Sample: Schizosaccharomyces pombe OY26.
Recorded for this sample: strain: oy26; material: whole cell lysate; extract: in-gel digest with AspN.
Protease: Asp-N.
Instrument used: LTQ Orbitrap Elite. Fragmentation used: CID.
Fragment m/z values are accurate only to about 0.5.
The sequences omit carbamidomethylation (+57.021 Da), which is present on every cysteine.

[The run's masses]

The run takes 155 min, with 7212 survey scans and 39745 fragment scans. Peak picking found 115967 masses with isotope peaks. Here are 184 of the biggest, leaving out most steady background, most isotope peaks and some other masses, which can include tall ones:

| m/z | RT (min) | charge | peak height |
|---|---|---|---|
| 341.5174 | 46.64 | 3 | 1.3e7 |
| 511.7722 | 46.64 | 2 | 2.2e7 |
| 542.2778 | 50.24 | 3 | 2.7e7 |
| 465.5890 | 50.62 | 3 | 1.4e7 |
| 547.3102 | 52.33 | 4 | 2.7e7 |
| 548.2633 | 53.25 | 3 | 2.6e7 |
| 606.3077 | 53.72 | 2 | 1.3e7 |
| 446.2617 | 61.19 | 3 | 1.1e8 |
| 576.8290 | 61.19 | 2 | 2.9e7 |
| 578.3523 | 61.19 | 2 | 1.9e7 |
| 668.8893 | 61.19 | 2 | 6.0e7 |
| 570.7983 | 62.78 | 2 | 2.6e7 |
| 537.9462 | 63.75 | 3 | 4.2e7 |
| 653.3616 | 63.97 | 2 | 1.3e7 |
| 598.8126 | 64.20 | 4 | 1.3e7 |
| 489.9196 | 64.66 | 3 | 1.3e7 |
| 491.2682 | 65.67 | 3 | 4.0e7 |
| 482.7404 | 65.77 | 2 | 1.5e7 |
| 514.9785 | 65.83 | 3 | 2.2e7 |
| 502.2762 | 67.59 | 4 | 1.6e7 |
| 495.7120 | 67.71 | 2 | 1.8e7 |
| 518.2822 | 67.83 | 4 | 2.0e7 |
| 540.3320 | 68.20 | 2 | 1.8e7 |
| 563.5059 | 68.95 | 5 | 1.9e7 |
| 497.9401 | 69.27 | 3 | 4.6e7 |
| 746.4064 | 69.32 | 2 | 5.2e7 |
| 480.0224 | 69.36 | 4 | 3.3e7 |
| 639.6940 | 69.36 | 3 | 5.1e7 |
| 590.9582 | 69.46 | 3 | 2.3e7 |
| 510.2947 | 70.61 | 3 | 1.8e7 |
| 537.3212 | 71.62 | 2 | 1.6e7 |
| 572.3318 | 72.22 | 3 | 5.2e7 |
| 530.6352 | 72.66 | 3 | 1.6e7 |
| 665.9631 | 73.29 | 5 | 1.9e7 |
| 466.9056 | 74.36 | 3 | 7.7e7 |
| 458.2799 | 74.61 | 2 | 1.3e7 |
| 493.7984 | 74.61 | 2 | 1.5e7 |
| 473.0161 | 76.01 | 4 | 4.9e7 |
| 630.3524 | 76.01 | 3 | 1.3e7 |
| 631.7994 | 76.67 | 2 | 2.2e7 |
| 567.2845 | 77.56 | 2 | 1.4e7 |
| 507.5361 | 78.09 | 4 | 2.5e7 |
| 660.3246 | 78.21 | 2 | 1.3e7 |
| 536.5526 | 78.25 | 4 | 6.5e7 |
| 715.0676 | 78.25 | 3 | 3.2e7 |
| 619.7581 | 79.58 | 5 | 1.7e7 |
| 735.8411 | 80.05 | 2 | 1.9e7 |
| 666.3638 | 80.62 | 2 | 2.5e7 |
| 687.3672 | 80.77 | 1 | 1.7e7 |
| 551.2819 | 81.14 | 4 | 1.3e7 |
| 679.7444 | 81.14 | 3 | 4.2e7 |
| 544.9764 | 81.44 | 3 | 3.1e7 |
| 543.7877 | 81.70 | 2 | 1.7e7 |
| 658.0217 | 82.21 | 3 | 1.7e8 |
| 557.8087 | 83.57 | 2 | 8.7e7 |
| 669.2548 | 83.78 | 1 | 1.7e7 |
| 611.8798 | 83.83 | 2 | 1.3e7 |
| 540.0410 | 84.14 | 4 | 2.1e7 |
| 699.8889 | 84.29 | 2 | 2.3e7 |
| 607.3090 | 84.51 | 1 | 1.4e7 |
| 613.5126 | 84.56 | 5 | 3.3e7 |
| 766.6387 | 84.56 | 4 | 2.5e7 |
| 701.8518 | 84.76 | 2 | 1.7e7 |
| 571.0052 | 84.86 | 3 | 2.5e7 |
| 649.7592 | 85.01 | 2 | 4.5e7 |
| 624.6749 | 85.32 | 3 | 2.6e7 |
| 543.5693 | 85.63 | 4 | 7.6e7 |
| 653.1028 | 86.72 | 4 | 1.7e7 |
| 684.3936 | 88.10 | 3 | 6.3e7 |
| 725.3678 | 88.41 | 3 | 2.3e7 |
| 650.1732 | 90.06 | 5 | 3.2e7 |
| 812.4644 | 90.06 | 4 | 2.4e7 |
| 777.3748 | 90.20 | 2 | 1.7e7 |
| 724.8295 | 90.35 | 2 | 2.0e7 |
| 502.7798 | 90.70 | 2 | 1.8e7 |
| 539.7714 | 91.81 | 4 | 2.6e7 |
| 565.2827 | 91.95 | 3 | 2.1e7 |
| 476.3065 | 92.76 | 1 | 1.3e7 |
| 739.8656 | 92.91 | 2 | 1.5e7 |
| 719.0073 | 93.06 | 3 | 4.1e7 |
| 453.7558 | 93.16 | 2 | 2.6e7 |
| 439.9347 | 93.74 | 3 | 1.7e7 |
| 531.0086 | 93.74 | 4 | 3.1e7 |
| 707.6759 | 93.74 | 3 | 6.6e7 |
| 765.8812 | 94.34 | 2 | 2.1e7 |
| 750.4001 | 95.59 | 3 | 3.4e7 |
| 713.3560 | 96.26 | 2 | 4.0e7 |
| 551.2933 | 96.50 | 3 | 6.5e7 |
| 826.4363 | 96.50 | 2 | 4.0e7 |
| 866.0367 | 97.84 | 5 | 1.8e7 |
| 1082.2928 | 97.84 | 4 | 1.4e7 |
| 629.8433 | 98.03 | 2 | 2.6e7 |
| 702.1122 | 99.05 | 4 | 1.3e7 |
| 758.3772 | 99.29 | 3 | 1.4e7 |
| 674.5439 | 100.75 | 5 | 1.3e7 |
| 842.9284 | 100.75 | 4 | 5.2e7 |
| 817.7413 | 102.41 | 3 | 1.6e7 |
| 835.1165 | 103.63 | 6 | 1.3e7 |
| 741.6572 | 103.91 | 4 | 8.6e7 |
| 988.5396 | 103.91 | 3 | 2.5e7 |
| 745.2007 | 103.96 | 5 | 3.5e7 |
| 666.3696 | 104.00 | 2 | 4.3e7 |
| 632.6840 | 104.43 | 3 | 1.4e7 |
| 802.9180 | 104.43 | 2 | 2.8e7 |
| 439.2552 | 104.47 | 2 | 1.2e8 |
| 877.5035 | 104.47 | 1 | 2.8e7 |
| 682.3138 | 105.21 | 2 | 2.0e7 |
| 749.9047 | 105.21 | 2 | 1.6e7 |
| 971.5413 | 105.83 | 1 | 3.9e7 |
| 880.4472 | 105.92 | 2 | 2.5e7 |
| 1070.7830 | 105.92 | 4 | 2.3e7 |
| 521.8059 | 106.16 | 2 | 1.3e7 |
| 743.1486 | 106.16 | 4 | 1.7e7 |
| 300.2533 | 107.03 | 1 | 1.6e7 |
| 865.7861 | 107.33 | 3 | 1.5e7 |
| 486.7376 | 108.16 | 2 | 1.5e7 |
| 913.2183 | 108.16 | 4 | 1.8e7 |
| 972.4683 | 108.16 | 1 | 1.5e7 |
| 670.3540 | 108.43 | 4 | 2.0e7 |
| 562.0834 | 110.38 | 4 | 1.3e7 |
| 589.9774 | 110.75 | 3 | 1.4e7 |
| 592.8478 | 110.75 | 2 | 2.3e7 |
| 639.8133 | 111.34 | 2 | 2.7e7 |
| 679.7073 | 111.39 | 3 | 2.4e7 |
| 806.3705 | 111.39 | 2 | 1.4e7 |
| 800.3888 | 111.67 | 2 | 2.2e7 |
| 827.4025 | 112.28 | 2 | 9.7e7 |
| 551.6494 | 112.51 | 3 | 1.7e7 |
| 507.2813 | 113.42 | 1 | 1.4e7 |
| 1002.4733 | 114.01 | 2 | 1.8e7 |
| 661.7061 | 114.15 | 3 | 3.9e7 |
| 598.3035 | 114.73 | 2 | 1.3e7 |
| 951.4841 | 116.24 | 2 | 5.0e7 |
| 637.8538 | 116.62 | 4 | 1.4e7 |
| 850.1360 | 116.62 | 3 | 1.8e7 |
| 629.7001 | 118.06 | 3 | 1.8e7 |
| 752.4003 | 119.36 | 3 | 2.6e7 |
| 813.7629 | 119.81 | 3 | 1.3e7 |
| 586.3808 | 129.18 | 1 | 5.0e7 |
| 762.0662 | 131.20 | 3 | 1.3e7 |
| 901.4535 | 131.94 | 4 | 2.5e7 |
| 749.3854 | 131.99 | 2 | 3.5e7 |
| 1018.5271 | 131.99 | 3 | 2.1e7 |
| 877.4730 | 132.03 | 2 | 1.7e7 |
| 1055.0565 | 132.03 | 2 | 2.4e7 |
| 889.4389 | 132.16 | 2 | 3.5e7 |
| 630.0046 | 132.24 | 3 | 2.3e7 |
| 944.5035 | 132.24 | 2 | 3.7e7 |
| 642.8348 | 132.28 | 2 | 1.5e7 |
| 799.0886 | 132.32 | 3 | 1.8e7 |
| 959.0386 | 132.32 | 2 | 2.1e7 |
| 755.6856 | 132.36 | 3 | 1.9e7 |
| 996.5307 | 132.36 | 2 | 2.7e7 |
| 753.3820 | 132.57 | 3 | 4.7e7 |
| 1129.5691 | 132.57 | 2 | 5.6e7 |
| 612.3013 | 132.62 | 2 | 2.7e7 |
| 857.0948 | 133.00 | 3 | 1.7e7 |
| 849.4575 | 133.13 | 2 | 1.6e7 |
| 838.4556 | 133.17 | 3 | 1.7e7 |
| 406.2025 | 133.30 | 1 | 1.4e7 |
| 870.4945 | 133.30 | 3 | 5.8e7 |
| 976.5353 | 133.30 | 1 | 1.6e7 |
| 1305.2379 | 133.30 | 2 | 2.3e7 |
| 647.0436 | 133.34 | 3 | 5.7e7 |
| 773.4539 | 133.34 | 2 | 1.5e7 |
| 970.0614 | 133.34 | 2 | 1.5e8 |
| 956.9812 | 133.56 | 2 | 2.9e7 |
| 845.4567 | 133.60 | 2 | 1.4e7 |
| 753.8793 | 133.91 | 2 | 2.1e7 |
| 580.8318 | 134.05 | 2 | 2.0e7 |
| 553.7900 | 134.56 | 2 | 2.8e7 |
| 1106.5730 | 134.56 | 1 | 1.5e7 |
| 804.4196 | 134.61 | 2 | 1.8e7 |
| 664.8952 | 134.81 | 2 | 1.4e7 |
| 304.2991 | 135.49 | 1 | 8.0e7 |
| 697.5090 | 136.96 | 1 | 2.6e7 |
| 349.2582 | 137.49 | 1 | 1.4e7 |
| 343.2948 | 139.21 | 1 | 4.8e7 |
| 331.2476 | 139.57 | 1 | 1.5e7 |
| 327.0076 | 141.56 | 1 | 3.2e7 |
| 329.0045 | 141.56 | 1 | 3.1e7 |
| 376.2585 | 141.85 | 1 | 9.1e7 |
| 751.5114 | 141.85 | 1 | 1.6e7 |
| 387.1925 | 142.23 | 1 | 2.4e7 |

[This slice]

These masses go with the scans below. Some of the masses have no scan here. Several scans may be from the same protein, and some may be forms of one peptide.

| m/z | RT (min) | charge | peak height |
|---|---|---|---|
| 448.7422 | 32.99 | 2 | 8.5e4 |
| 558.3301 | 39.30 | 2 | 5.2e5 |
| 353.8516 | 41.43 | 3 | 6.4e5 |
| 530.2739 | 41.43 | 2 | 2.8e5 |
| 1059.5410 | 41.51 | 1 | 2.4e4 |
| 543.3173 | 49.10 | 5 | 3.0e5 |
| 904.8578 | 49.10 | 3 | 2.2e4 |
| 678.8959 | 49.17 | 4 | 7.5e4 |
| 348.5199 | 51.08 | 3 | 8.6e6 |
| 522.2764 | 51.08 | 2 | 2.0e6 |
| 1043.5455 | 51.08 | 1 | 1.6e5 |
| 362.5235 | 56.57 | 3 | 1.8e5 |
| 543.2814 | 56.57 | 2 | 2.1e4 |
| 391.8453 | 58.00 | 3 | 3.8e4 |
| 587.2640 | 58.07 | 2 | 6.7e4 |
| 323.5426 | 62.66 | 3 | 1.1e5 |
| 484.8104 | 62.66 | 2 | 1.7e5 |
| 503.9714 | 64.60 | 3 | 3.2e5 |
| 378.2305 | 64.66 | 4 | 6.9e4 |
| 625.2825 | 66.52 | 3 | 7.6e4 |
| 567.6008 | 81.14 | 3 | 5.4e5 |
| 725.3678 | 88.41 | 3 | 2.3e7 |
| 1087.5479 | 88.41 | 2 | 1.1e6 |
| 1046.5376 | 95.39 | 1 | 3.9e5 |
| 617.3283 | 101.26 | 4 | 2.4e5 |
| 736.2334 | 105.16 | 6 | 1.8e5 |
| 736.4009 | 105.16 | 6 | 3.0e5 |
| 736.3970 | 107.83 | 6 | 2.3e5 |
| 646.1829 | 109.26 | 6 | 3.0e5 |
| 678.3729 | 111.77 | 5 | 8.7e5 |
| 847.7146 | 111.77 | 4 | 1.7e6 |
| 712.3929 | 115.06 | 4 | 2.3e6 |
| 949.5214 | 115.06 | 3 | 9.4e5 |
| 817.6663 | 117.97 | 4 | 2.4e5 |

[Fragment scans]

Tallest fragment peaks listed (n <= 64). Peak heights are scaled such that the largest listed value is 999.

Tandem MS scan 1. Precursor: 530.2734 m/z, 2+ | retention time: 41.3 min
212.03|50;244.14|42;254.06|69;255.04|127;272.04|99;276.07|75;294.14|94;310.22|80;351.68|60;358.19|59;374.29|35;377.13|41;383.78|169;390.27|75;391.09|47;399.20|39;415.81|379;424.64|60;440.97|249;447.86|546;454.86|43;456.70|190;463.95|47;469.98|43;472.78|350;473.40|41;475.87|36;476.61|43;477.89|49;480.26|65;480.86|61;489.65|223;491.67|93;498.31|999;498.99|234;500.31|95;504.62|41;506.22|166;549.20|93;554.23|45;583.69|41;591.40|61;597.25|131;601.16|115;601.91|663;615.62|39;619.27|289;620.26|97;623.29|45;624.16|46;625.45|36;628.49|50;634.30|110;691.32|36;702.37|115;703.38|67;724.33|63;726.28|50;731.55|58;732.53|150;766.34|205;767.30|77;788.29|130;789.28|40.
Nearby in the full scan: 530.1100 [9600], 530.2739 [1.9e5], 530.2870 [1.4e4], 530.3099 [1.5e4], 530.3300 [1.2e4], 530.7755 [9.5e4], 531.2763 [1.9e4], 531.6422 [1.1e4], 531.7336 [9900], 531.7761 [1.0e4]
Proposed peptides: {"DRPHLM(+15.99)KF": 0.99}
Matched peaks: 294.14 y2, 554.23 y4, 691.32 y5, 788.29 y6, 472.78 y7^2, 272.04 b2, 506.22 b4, 619.27 b5, 766.34 b6, 383.78 b6^2, 447.86 b7^2, 276.07 y2-H2O, 254.06 b2-H2O, 255.04 b2-NH3, 244.14 a2, 620.26 b5+i, 767.30 b6+i, 789.28 y6+i

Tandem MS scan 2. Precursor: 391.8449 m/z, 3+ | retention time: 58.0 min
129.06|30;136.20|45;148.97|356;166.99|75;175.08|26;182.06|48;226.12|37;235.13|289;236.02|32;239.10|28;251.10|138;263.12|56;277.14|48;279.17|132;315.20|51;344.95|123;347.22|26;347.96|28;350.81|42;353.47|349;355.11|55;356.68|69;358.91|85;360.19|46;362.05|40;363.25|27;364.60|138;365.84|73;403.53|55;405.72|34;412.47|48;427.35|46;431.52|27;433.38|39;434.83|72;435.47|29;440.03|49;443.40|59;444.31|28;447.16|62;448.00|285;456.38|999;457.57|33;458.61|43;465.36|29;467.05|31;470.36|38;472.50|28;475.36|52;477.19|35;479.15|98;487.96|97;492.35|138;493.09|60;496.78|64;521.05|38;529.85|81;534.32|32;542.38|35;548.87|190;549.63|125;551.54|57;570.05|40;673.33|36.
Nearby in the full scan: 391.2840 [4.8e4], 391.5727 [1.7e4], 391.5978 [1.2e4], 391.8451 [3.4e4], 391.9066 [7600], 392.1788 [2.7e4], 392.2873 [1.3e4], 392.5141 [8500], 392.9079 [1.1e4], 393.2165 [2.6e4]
Proposed peptides: {"DFTHYKAEY": 0.85}
Matched peaks: 182.06 y1, 673.33 y5, 456.38 y7^2, 529.85 y8^2, 353.47 y8^3, 263.12 b2, 251.10 b4^2, 487.96 b8-H2O^2, 235.13 a2, 136.20 Imm-Y

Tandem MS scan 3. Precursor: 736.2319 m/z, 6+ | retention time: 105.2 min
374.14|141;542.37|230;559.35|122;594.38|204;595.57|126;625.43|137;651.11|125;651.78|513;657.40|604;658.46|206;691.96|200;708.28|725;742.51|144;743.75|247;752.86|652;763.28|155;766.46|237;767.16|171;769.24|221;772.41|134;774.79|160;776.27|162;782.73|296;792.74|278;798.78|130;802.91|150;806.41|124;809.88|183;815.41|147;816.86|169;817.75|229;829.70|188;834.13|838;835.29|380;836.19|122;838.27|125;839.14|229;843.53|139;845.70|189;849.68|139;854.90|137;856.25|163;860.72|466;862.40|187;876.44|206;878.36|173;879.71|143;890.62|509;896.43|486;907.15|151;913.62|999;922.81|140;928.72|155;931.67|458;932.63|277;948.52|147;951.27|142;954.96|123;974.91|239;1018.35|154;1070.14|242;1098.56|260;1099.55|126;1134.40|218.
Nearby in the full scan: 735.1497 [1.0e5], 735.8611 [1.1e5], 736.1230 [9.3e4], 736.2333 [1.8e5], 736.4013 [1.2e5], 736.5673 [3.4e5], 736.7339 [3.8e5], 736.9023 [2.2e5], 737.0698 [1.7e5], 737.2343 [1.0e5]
Proposed peptides: {"DQKAVDAKLLPAIKAIPNMKEYLAASFALSNGDRPHLMKF": 0.90}
Matched peaks: 772.41 y6, 928.72 y7, 860.72 y15^2, 931.67 y17^2, 1134.40 y20^2, 913.62 y24^3, 542.37 b5, 657.40 b6 or y5-H2O

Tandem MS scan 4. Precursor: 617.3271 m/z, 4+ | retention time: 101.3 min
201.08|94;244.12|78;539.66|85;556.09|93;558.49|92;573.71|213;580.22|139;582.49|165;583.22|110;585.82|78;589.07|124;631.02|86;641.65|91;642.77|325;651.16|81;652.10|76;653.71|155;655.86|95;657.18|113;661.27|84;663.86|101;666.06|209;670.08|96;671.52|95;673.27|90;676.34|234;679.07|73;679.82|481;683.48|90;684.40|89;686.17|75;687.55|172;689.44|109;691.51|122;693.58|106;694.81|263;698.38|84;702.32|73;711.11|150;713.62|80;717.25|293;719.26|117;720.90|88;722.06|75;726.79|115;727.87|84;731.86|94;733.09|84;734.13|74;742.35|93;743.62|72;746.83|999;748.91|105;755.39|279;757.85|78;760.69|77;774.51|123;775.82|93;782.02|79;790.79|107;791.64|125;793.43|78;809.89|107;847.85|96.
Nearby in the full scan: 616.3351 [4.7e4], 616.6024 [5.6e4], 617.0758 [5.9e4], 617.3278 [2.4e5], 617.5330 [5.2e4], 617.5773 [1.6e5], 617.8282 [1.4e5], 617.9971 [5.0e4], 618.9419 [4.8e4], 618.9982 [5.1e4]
Proposed peptides: {"DIGVHHLIETMKWMSAGRTVLA with an M+1 precursor": 0.98}
Matched peaks: 687.55 y7, 774.51 y8, 746.83 y20^3, 558.49 b10^2, 782.02 y14-H2O^2, 642.77 y17-H2O^3, 679.07 b12-H2O^2, 201.08 a2

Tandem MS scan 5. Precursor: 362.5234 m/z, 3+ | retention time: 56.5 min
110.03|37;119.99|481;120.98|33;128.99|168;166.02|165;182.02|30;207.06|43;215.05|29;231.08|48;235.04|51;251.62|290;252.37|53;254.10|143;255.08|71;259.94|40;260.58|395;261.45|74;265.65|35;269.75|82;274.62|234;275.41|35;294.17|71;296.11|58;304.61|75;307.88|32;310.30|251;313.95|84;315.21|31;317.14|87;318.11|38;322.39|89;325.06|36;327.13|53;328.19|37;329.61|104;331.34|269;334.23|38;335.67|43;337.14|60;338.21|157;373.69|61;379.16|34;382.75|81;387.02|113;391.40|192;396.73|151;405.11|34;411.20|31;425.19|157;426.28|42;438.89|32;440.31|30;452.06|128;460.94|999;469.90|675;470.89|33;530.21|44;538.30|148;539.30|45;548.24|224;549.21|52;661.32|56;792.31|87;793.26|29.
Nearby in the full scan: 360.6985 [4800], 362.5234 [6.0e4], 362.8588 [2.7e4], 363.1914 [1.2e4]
Against scan 1, this peptide measures about 26.02 Da heavier. The peaks in common include scan 1's y2. Moved by the same mass, divided by the ion's charge: scan 1's b6 to 792.31, b6^2 to 396.73, b7^2 to 460.94.
Proposed peptides: {"(+42.01)-DRPHLMKF": 0.85}
Matched peaks: 166.02 y1, 294.17 y2, 425.19 y3, 538.30 y4, 269.75 y4^2, 338.21 y5^2, 387.02 y6^2, 310.30 y7^3, 411.20 b3, 548.24 b4, 274.62 b4^2, 661.32 b5, 331.34 b5^2, 792.31 b6, 396.73 b6^2, 460.94 b7^2, 296.11 b2-H2O, 530.21 b4-H2O, 110.03 Imm-H, 119.99 Imm-F, 426.28 y3+i, 539.30 y4+i, 549.21 b4+i, 793.26 b6+i

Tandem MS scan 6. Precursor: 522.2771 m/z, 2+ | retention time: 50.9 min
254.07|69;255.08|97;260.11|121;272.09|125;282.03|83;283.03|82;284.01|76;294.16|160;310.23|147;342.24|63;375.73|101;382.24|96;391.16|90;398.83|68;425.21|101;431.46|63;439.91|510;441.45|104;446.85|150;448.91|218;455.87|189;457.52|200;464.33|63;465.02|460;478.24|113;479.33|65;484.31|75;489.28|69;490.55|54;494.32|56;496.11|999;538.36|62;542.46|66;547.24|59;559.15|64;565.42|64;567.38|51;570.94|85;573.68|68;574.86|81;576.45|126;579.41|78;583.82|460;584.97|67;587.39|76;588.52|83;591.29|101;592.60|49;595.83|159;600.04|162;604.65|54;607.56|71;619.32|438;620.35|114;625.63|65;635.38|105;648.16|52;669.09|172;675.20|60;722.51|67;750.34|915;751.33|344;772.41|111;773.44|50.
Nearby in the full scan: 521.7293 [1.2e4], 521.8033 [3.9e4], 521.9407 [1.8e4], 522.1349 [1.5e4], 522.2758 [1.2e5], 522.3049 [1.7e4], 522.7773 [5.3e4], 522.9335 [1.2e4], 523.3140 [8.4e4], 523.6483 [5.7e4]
Against scan 1, this peptide measures about 15.99 Da lighter. Shared peaks include scan 1's b2, b5 and y2. Moved by the same mass, divided by the ion's charge: that scan's b6 to 750.34, b7^2 to 439.91, y4 to 538.36, y6 to 772.41, y7^2 to 465.02.
Proposed peptides: {"DRPHLMKF": 0.99}
Matched peaks: 294.16 y2, 425.21 y3, 538.36 y4, 772.41 y6, 465.02 y7^2, 272.09 b2, 619.32 b5, 750.34 b6, 439.91 b7^2, 254.07 b2-H2O, 255.08 b2-NH3, 489.28 b4-NH3, 478.24 a4, 591.29 a5, 620.35 b5+i, 751.33 b6+i, 773.44 y6+i

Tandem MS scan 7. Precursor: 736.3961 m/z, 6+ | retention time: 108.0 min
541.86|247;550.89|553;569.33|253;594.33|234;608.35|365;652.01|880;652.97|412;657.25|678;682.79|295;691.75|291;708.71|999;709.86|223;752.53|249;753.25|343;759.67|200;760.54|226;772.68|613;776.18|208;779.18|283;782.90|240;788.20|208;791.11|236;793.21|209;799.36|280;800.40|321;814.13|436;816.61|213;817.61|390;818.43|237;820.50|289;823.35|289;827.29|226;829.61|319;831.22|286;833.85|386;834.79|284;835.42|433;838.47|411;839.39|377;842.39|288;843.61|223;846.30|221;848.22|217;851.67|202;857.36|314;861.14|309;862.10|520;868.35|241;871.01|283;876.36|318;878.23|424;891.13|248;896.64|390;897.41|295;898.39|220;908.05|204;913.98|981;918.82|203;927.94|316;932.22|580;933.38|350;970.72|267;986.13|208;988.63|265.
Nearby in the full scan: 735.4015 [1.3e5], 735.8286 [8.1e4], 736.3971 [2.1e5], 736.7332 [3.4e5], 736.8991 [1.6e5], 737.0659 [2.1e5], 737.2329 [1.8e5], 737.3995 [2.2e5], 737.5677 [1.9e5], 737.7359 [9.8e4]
Proposed peptides: {"DQKAVDAKLLPAIKAIPNMKEYLAASFALSN(+0.98)GDRPHLMKF": 0.85}
Matched peaks: 657.25 b6, 838.47 b16^2 or b8-H2O

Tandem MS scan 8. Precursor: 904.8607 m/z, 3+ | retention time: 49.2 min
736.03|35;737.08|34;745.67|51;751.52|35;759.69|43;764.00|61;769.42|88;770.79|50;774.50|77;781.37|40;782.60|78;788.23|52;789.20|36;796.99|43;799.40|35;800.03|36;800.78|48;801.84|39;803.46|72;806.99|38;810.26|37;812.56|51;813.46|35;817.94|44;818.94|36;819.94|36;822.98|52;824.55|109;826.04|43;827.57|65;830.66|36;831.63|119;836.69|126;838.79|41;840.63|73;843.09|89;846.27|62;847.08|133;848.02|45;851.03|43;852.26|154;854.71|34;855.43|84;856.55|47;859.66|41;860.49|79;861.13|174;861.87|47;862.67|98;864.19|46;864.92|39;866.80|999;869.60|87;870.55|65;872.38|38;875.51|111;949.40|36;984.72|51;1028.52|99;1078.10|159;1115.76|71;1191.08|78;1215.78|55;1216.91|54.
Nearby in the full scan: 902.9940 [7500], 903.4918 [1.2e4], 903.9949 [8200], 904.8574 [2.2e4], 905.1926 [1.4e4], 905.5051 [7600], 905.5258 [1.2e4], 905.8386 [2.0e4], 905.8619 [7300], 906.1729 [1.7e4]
Proposed peptides: {"DTVSRVSLKQGAKARNLAARKAITSA": 0.90}
Matched peaks: 1028.52 y20^2, 1078.10 y21^2, 866.80 y25^3, 875.51 b25^3

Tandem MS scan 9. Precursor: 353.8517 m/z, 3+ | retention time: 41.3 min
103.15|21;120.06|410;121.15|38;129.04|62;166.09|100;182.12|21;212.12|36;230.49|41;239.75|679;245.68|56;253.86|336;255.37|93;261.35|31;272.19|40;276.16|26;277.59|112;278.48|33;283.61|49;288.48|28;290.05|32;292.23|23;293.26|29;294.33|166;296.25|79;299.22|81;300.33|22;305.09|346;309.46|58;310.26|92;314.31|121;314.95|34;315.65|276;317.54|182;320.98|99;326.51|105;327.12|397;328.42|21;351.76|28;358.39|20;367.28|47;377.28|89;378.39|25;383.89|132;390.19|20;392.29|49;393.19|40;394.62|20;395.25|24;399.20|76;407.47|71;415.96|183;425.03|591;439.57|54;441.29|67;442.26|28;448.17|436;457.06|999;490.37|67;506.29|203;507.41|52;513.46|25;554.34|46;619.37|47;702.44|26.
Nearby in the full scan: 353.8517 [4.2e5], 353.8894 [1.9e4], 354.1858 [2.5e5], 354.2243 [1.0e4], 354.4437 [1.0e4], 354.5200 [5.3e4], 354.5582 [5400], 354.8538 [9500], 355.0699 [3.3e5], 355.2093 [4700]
The same neutral mass as scan 1, in a different charge state and at about the same time. Shared peaks include that scan's b2, b4, b5, b6^2, b7^2, y2 and y4.
Proposed peptides: {"DRPHLM(+15.99)KF": 0.99}
Matched peaks: 166.09 y1, 294.33 y2, 441.29 y3, 554.34 y4, 277.59 y4^2, 315.65 y7^3, 272.19 b2, 506.29 b4, 253.86 b4^2, 619.37 b5, 310.26 b5^2, 383.89 b6^2, 448.17 b7^2, 299.22 b7^3, 120.06 Imm-F, 507.41 b4+i

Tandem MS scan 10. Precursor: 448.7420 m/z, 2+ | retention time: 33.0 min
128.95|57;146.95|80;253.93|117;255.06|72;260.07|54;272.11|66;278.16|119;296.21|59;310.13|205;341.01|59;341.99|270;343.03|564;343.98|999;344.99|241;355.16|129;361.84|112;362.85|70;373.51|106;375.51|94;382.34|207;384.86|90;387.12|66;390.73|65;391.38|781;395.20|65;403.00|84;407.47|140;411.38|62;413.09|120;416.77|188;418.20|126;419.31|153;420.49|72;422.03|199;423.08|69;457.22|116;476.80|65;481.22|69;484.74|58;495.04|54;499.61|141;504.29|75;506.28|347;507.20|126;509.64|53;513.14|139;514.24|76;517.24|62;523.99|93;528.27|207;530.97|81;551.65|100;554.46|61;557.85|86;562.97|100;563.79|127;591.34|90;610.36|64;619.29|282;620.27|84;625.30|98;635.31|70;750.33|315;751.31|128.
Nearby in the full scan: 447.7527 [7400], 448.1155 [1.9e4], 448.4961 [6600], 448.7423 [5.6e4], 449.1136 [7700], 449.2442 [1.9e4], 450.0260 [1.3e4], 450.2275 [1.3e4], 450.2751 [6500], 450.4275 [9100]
Against scan 6, this peptide measures about 147.07 Da lighter. Recurring here: that scan's b2, b5 and b6. Moved by the same mass: that scan's y3 to 278.16 (y2 here), y6 to 625.30 (y5 here).
Proposed peptides: {"DRPHLMK": 0.99}
Matched peaks: 278.16 y2, 528.27 y4, 625.30 y5, 272.11 b2, 506.28 b4, 619.29 b5, 750.33 b6, 260.07 y2-H2O, 591.34 a5, 391.38 y3 or y6^2, 507.20 b4+i, 620.27 b5+i, 751.31 b6+i

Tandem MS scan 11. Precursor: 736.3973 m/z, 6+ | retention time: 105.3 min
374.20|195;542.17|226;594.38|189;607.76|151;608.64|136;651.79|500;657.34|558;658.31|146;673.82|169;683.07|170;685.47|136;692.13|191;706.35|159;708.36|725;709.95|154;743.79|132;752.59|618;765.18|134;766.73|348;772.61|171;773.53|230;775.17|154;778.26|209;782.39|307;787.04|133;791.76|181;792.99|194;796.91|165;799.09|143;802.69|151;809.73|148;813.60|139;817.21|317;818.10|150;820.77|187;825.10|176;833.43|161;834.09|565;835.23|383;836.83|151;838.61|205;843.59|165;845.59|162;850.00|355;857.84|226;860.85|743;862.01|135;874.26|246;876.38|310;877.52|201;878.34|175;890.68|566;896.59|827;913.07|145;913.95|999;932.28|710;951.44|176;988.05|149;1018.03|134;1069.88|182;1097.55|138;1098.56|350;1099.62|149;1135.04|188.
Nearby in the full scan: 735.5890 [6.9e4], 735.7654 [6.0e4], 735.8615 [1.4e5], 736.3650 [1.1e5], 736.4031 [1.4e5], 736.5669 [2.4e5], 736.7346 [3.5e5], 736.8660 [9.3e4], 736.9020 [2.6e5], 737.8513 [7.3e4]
Proposed peptides: {"DQKAVDAKLLPAIKAIPNMKEYLAASFALSN(+0.98)GDRPHLMKF": 0.70}
Matched peaks: 772.61 y6, 651.79 y11^2, 708.36 y12^2, 896.59 y16^2, 1135.04 y20^2, 657.34 b6, 782.39 b15^2, 542.17 b5 or b10^2, 951.44 b9-H2O or y25^3, 658.31 b6+i

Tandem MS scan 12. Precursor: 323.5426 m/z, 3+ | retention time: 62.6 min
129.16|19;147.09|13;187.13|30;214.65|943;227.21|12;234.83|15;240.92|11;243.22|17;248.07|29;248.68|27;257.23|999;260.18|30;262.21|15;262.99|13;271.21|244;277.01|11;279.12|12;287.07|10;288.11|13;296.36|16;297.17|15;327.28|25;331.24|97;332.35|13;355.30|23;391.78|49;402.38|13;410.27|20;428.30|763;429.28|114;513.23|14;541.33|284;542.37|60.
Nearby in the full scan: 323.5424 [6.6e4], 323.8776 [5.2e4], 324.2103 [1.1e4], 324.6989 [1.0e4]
Proposed peptides: {"DAKLLPAIK": 0.99}
Matched peaks: 260.18 y2, 331.24 y3, 391.78 y7^2, 187.13 b2, 355.30 b7^2, 410.27 b4-H2O, 214.65 y4^2 or b4^2, 271.21 y5^2 or b5^2, 428.30 y4 or b4, 541.33 y5 or b5

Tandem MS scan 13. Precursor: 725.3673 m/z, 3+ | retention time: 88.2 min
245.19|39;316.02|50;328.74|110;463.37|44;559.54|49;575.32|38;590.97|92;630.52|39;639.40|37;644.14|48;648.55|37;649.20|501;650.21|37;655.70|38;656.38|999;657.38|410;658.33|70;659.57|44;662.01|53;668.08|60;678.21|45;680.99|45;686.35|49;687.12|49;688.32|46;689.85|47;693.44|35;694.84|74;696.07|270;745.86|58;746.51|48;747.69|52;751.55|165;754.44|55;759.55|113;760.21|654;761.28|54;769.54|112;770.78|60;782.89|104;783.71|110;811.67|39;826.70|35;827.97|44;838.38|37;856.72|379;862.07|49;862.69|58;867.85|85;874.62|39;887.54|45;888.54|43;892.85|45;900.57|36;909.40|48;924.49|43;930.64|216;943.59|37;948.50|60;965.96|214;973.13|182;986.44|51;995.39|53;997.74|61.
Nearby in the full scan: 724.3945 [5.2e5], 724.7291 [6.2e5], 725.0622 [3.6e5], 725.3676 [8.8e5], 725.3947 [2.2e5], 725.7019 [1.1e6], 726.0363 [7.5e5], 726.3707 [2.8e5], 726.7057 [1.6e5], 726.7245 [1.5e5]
Proposed peptides: {"DEAFFAENAPKNALPAERIA": 0.99}
Matched peaks: 656.38 y6, 328.74 y6^2, 769.54 y7, 782.89 y15^2, 856.72 y16^2, 965.96 y18^2, 316.02 b3, 924.49 b8, 995.39 b9, 760.21 b14^2, 696.07 b19^3, 657.38 y6+i

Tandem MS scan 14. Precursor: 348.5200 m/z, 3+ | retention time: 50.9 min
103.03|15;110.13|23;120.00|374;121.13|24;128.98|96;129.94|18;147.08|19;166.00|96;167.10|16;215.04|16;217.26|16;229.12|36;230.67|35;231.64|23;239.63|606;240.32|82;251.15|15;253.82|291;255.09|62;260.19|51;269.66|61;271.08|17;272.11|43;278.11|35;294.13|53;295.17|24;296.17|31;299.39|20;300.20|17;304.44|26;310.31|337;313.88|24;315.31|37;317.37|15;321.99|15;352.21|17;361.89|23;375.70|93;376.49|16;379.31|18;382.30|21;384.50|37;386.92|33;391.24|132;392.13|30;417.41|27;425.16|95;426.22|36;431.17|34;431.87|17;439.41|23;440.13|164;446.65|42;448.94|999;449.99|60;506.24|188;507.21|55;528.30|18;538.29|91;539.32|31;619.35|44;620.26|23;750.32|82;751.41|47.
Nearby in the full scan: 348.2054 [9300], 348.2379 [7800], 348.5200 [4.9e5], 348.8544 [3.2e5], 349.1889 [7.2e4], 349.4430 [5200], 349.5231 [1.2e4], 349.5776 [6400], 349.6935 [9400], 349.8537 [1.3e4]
Same neutral mass as scan 6, at another charge and at about the same time. The peaks in common include scan 6's b2, b5, b6, b7^2, y2, y3 and y4.
Proposed peptides: {"DRPHLMKF": 0.99}
Matched peaks: 166.00 y1, 294.13 y2, 425.16 y3, 538.29 y4, 269.66 y4^2, 386.92 y6^2, 272.11 b2, 506.24 b4, 253.82 b4^2, 619.35 b5, 310.31 b5^2, 750.32 b6, 375.70 b6^2, 440.13 b7^2, 255.09 b2-NH3, 110.13 Imm-H, 120.00 Imm-F, 426.22 y3+i, 507.21 b4+i, 539.32 y4+i, 620.26 b5+i, 751.41 b6+i

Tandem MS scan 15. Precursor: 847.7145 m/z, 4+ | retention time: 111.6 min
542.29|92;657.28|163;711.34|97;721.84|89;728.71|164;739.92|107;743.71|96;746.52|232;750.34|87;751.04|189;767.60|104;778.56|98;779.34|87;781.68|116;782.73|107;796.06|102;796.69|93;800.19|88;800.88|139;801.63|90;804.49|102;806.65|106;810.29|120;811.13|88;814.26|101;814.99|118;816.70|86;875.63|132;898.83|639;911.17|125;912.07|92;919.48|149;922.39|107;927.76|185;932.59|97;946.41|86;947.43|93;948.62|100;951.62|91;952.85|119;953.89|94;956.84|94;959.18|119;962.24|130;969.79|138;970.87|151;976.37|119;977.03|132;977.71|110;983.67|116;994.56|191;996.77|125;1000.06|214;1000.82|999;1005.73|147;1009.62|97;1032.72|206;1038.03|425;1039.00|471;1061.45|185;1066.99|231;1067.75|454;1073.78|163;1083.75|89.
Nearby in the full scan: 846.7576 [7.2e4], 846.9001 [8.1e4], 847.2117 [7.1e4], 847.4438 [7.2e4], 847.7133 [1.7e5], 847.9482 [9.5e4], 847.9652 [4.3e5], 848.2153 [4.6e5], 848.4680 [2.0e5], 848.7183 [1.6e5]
Proposed peptides: {"DQKAVDAKLLPAIKAIPNMKEYLAASFALSNG": 0.99}
Matched peaks: 969.79 b9, 1073.78 b20^2, 898.83 b25^3

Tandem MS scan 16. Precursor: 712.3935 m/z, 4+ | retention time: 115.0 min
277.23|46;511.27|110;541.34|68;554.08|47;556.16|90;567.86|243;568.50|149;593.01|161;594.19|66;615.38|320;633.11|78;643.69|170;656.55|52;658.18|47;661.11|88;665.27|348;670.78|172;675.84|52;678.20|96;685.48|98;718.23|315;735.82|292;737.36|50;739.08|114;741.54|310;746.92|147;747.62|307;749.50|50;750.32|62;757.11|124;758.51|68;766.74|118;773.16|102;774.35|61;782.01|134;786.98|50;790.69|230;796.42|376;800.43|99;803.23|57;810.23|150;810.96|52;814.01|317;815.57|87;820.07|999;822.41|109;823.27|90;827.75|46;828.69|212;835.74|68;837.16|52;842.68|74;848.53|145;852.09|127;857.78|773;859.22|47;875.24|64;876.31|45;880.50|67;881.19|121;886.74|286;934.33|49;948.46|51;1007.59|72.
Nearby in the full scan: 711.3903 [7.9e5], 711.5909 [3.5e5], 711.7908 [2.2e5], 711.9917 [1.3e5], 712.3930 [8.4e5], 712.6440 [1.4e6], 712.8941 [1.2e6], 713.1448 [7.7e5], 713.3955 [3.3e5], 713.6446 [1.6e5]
Proposed peptides: {"DAKLLPAIKAIPNMKEYLAASFALSNG": 0.99}
Matched peaks: 277.23 y3, 541.34 b5, 822.41 b8, 511.27 b10^2, 567.86 b11^2, 739.08 b14^2, 803.23 b15^2, 718.23 b20^3, 796.42 b22^3, 820.07 b23^3, 857.78 b24^3, 886.74 b25^3

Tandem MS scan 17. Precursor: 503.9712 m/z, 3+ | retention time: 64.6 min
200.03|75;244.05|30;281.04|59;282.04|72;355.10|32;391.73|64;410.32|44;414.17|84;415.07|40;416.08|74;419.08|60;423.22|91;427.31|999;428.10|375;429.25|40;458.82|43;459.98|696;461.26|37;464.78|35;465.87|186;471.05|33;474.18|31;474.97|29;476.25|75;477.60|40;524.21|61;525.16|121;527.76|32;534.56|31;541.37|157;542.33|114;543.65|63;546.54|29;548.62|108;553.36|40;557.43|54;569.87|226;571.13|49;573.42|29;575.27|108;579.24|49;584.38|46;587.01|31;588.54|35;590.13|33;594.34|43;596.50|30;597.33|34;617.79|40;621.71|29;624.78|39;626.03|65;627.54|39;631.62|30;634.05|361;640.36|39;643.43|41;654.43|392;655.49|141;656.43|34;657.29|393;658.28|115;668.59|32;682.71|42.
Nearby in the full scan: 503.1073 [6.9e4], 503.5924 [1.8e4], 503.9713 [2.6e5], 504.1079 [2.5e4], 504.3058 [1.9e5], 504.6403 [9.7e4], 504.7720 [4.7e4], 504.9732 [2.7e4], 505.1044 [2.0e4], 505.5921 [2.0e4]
Proposed peptides: {"DQKAVDAKLLPAIK": 0.99}
Matched peaks: 541.37 y5, 654.43 y6, 427.31 y8^2, 569.87 y11^2, 634.05 y12^2, 423.22 y12^3, 465.87 y13^3, 244.05 b2, 657.29 b6, 525.16 b5-NH3 or y10-H2O^2, 655.49 y6+i, 658.28 b6+i

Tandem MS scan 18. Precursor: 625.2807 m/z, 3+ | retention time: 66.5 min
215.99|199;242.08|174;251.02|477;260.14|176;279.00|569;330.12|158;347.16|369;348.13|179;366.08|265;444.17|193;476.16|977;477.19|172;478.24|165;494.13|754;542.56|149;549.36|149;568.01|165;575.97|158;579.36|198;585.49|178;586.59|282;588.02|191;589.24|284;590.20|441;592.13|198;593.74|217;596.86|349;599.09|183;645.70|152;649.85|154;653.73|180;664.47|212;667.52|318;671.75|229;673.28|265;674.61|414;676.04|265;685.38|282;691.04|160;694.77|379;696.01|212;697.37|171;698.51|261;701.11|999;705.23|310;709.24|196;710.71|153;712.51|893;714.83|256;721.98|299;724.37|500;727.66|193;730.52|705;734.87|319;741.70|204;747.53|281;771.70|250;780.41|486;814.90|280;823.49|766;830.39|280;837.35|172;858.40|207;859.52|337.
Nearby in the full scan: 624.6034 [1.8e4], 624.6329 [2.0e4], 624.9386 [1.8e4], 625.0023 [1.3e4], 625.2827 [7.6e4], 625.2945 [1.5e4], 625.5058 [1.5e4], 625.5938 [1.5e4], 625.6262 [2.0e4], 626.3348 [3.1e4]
Proposed peptides: no peptide assigned

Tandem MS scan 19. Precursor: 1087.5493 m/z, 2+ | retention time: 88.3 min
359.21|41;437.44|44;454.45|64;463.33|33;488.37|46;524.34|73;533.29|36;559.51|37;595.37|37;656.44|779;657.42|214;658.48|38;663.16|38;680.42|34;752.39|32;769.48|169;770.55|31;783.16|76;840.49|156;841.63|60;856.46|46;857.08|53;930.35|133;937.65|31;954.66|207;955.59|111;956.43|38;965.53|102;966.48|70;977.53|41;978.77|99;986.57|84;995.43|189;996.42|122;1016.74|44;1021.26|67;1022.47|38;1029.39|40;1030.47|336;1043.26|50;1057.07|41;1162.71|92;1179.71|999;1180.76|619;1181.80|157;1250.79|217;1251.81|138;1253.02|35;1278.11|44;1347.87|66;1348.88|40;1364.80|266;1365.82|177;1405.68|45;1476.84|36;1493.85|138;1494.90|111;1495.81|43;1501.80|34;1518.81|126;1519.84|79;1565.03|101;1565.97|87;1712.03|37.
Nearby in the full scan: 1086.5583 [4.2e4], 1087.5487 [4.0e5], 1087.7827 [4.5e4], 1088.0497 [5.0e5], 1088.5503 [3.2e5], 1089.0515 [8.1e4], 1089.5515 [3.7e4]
Same neutral mass as scan 13, in a different charge state and at about the same time. The peaks in common include scan 13's b9, y6, y7, y15^2, y16^2 and y18^2.
Proposed peptides: {"DEAFFAENAPKNALPAERIA": 0.99}
Matched peaks: 359.21 y3, 488.37 y4, 559.51 y5, 656.44 y6, 769.48 y7, 840.49 y8, 954.66 y9, 1179.71 y11, 1250.79 y12, 1364.80 y13, 1493.85 y14, 1565.03 y15, 783.16 y15^2, 1712.03 y16, 856.46 y16^2, 930.35 y17^2, 965.53 y18^2, 1030.47 y19^2, 463.33 b4, 995.43 b9, 1405.68 b13, 1518.81 b14, 986.57 b18^2, 752.39 y7-NH3, 937.65 y9-NH3, 1162.71 y11-NH3, 1347.87 y13-NH3, 1476.84 y14-NH3, 977.53 b9-H2O, 1501.80 b14-NH3, 657.42 y6+i, 770.55 y7+i, 841.63 y8+i, 955.59 y9+i, 996.42 b9+i, 1180.76 y11+i, 1251.81 y12+i, 1348.88 y13-NH3+i, 1365.82 y13+i, 1494.90 y14+i, 1519.84 b14+i, 1565.97 y15+i

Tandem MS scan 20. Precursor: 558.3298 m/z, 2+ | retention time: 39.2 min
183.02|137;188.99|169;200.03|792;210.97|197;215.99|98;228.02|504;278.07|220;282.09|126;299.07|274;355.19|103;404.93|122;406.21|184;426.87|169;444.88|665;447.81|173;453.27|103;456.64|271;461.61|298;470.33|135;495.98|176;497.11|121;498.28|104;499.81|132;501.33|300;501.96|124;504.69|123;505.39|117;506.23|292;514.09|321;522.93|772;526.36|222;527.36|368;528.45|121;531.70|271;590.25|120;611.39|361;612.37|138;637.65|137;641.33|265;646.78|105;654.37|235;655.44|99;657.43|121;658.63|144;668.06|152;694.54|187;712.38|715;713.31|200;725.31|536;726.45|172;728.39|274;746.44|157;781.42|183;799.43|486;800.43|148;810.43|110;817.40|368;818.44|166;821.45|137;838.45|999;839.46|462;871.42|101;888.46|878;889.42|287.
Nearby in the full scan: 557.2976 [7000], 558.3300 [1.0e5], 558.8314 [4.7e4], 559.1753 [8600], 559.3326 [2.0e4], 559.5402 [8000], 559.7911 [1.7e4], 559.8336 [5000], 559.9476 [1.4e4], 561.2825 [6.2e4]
Proposed peptides: {"NLAARKAITSA": 0.99}
Matched peaks: 278.07 y3, 590.25 y6, 746.44 y7, 817.40 y8, 888.46 y9, 444.88 y9^2, 501.33 y10^2, 228.02 b2, 299.07 b3, 526.36 b5, 654.37 b6, 725.31 b7, 838.45 b8, 728.39 y7-H2O, 871.42 y9-NH3, 210.97 b2-NH3, 282.09 b3-NH3, 821.45 b8-NH3, 200.03 a2, 655.44 b6+i, 726.45 b7+i, 818.44 y8+i, 839.46 b8+i, 889.42 y9+i

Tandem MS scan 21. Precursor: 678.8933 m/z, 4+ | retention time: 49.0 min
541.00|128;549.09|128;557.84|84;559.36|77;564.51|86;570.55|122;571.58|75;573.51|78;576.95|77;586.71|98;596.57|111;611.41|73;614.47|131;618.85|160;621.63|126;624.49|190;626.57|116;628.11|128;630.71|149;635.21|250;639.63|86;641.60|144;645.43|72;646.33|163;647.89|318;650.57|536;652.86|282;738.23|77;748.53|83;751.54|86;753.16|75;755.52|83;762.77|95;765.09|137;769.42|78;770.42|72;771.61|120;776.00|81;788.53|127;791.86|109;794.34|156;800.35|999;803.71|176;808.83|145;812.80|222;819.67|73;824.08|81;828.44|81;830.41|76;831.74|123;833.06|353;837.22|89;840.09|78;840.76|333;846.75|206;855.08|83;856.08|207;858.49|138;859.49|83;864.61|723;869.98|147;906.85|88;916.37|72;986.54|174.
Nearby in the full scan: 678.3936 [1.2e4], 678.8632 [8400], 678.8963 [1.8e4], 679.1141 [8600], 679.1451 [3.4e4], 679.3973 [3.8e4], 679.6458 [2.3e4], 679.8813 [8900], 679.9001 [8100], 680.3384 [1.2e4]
Proposed peptides: {"DTVSRVSLKQGAKARNLAARKAITSA": 0.85}
Matched peaks: 771.61 y15^2, 800.35 y16^2, 833.06 y24^3, 559.36 b5, 858.49 b8, 986.54 b9, 859.49 b8+i

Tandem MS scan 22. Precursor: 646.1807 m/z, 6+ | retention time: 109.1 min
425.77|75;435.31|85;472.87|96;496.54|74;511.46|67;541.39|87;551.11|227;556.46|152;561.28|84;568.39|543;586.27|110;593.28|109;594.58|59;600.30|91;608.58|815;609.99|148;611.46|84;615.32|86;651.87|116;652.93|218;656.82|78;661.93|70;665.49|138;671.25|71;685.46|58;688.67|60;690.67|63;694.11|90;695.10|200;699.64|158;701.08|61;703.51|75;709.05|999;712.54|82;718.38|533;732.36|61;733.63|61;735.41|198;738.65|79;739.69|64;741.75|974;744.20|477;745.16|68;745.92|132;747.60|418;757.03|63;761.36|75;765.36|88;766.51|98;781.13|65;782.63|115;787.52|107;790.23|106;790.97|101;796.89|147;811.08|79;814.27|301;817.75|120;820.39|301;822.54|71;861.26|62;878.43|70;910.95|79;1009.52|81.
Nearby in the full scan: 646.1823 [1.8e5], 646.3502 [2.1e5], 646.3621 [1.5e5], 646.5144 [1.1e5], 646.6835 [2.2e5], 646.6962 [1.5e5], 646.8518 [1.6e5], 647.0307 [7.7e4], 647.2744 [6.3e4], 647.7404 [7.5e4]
Against scan 16, this peptide measures about 1025.50 Da heavier. Shared peaks include that scan's b5, b8, b10^2 and b20^3.
Proposed peptides: {"DAKLLPAIKAIPNMKEYLAASFALSN(+0.98)GDRPHLMKF": 0.70}
Matched peaks: 608.58 y10^2, 651.87 y11^2, 744.20 y13^2, 541.39 b5, 822.54 b8, 511.46 b10^2, 718.38 b20^3

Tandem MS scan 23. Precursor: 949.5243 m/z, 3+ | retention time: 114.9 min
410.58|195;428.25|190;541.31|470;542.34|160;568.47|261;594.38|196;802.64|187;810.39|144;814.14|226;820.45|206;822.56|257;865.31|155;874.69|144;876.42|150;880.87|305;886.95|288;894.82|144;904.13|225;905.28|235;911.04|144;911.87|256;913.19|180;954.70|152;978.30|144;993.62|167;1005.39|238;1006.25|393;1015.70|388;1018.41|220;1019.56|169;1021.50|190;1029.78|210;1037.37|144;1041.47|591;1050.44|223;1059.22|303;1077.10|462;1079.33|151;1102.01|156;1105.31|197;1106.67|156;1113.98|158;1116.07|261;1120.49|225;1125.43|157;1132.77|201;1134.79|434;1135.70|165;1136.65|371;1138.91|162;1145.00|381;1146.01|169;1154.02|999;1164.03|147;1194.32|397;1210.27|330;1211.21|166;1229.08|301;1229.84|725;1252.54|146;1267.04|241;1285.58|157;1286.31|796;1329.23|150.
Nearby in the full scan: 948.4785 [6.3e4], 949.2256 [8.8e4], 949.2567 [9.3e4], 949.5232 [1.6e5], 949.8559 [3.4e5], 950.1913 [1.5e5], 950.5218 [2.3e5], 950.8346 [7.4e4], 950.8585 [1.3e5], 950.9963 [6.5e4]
Proposed peptides: {"DAKLLPAIKAIPNMKEYLAASFALSNG": 0.99}
Matched peaks: 1105.31 y21^2, 1154.02 y22^2, 1210.27 y23^2, 1267.04 y24^2, 428.25 b4, 541.31 b5, 822.56 b8, 1021.50 b10, 1134.79 b11, 1041.47 b19^2, 1077.10 b20^2, 1120.49 b21^2, 1229.08 b23^2, 1329.23 b25^2, 820.45 y9-NH3, 542.34 b5+i, 1135.70 b11+i

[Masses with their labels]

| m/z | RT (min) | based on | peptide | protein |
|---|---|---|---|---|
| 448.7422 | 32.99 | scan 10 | DRPHLMK | rpl6 |
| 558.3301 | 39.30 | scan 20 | NLAARKAITSA | rpl1702 |
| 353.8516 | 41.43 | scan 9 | DRPHLM(+15.99)KF | rpl6 |
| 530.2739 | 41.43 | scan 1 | DRPHLM(+15.99)KF | rpl6 |
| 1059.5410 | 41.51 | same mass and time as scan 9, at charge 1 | DRPHLM(+15.99)KF | rpl6 |
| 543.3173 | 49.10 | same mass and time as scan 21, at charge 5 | DTVSRVSLKQGAKARNLAARKAITSA | rpl1702 |
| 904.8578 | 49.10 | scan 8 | DTVSRVSLKQGAKARNLAARKAITSA | rpl1702 |
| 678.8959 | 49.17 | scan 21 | DTVSRVSLKQGAKARNLAARKAITSA | rpl1702 |
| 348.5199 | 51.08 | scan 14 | DRPHLMKF | rpl6 |
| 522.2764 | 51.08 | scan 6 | DRPHLMKF | rpl6 |
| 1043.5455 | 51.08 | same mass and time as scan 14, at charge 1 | DRPHLMKF | rpl6 |
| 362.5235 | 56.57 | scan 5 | (+42.01)-DRPHLMKF | rpl6 |
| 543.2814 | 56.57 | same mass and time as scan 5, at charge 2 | (+42.01)-DRPHLMKF | rpl6 |
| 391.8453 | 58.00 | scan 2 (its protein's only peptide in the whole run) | DFTHYKAEY | ggt1 (rests on one peptide) |
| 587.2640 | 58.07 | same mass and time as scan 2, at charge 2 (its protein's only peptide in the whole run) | DFTHYKAEY | ggt1 (rests on one peptide) |
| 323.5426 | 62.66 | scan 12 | DAKLLPAIK | rpl6 |
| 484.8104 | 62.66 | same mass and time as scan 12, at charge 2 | DAKLLPAIK | rpl6 |
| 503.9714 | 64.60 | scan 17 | DQKAVDAKLLPAIK | rpl6 |
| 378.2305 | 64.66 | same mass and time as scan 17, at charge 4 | DQKAVDAKLLPAIK | rpl6 |
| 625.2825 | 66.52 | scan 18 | no label | - |
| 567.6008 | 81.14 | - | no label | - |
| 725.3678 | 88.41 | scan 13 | DEAFFAENAPKNALPAERIA | rpl6 |
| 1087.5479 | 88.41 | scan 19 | DEAFFAENAPKNALPAERIA | rpl6 |
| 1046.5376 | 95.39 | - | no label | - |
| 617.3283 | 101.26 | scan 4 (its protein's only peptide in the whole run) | DIGVHHLIETMKWMSAGRTVLA with an M+1 precursor | ggt1 (rests on one peptide) |
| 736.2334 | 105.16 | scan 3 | DQKAVDAKLLPAIKAIPNMKEYLAASFALSNGDRPHLMKF | rpl6 |
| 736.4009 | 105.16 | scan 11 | DQKAVDAKLLPAIKAIPNMKEYLAASFALSN(+0.98)GDRPHLMKF (uncertain) | rpl6, if the peptide is right |
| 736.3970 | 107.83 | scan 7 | DQKAVDAKLLPAIKAIPNMKEYLAASFALSN(+0.98)GDRPHLMKF | rpl6 |
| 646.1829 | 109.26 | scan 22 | DAKLLPAIKAIPNMKEYLAASFALSN(+0.98)GDRPHLMKF (uncertain) | rpl6, if the peptide is right |
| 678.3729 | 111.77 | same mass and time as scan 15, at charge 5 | DQKAVDAKLLPAIKAIPNMKEYLAASFALSNG | rpl6 |
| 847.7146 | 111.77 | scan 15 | DQKAVDAKLLPAIKAIPNMKEYLAASFALSNG | rpl6 |
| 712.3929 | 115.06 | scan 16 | DAKLLPAIKAIPNMKEYLAASFALSNG | rpl6 |
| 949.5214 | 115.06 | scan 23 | DAKLLPAIKAIPNMKEYLAASFALSNG | rpl6 |
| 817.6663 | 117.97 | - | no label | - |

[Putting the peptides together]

- Scans 1, 3, 5, 6, 7, 9, 10, 12, 13, 14, 15, 16, 17, 19 and 23: 8 peptides of Large ribosomal subunit protein eL6 (rpl6, P79071). These scans cover residues 136-195 of its 195 residues. Scans 11 and 22 may belong here too.
- Scans 2 and 4: 2 peptides of Glutathione hydrolase proenzyme 1 (ggt1, Q9US04). These scans cover residues 370-391 and 425-433 of its 630 residues.
- Scans 8, 20 and 21: 2 peptides of Large ribosomal subunit protein uL22B (rpl1702, O59794). These scans cover residues 162-187 of its 187 residues.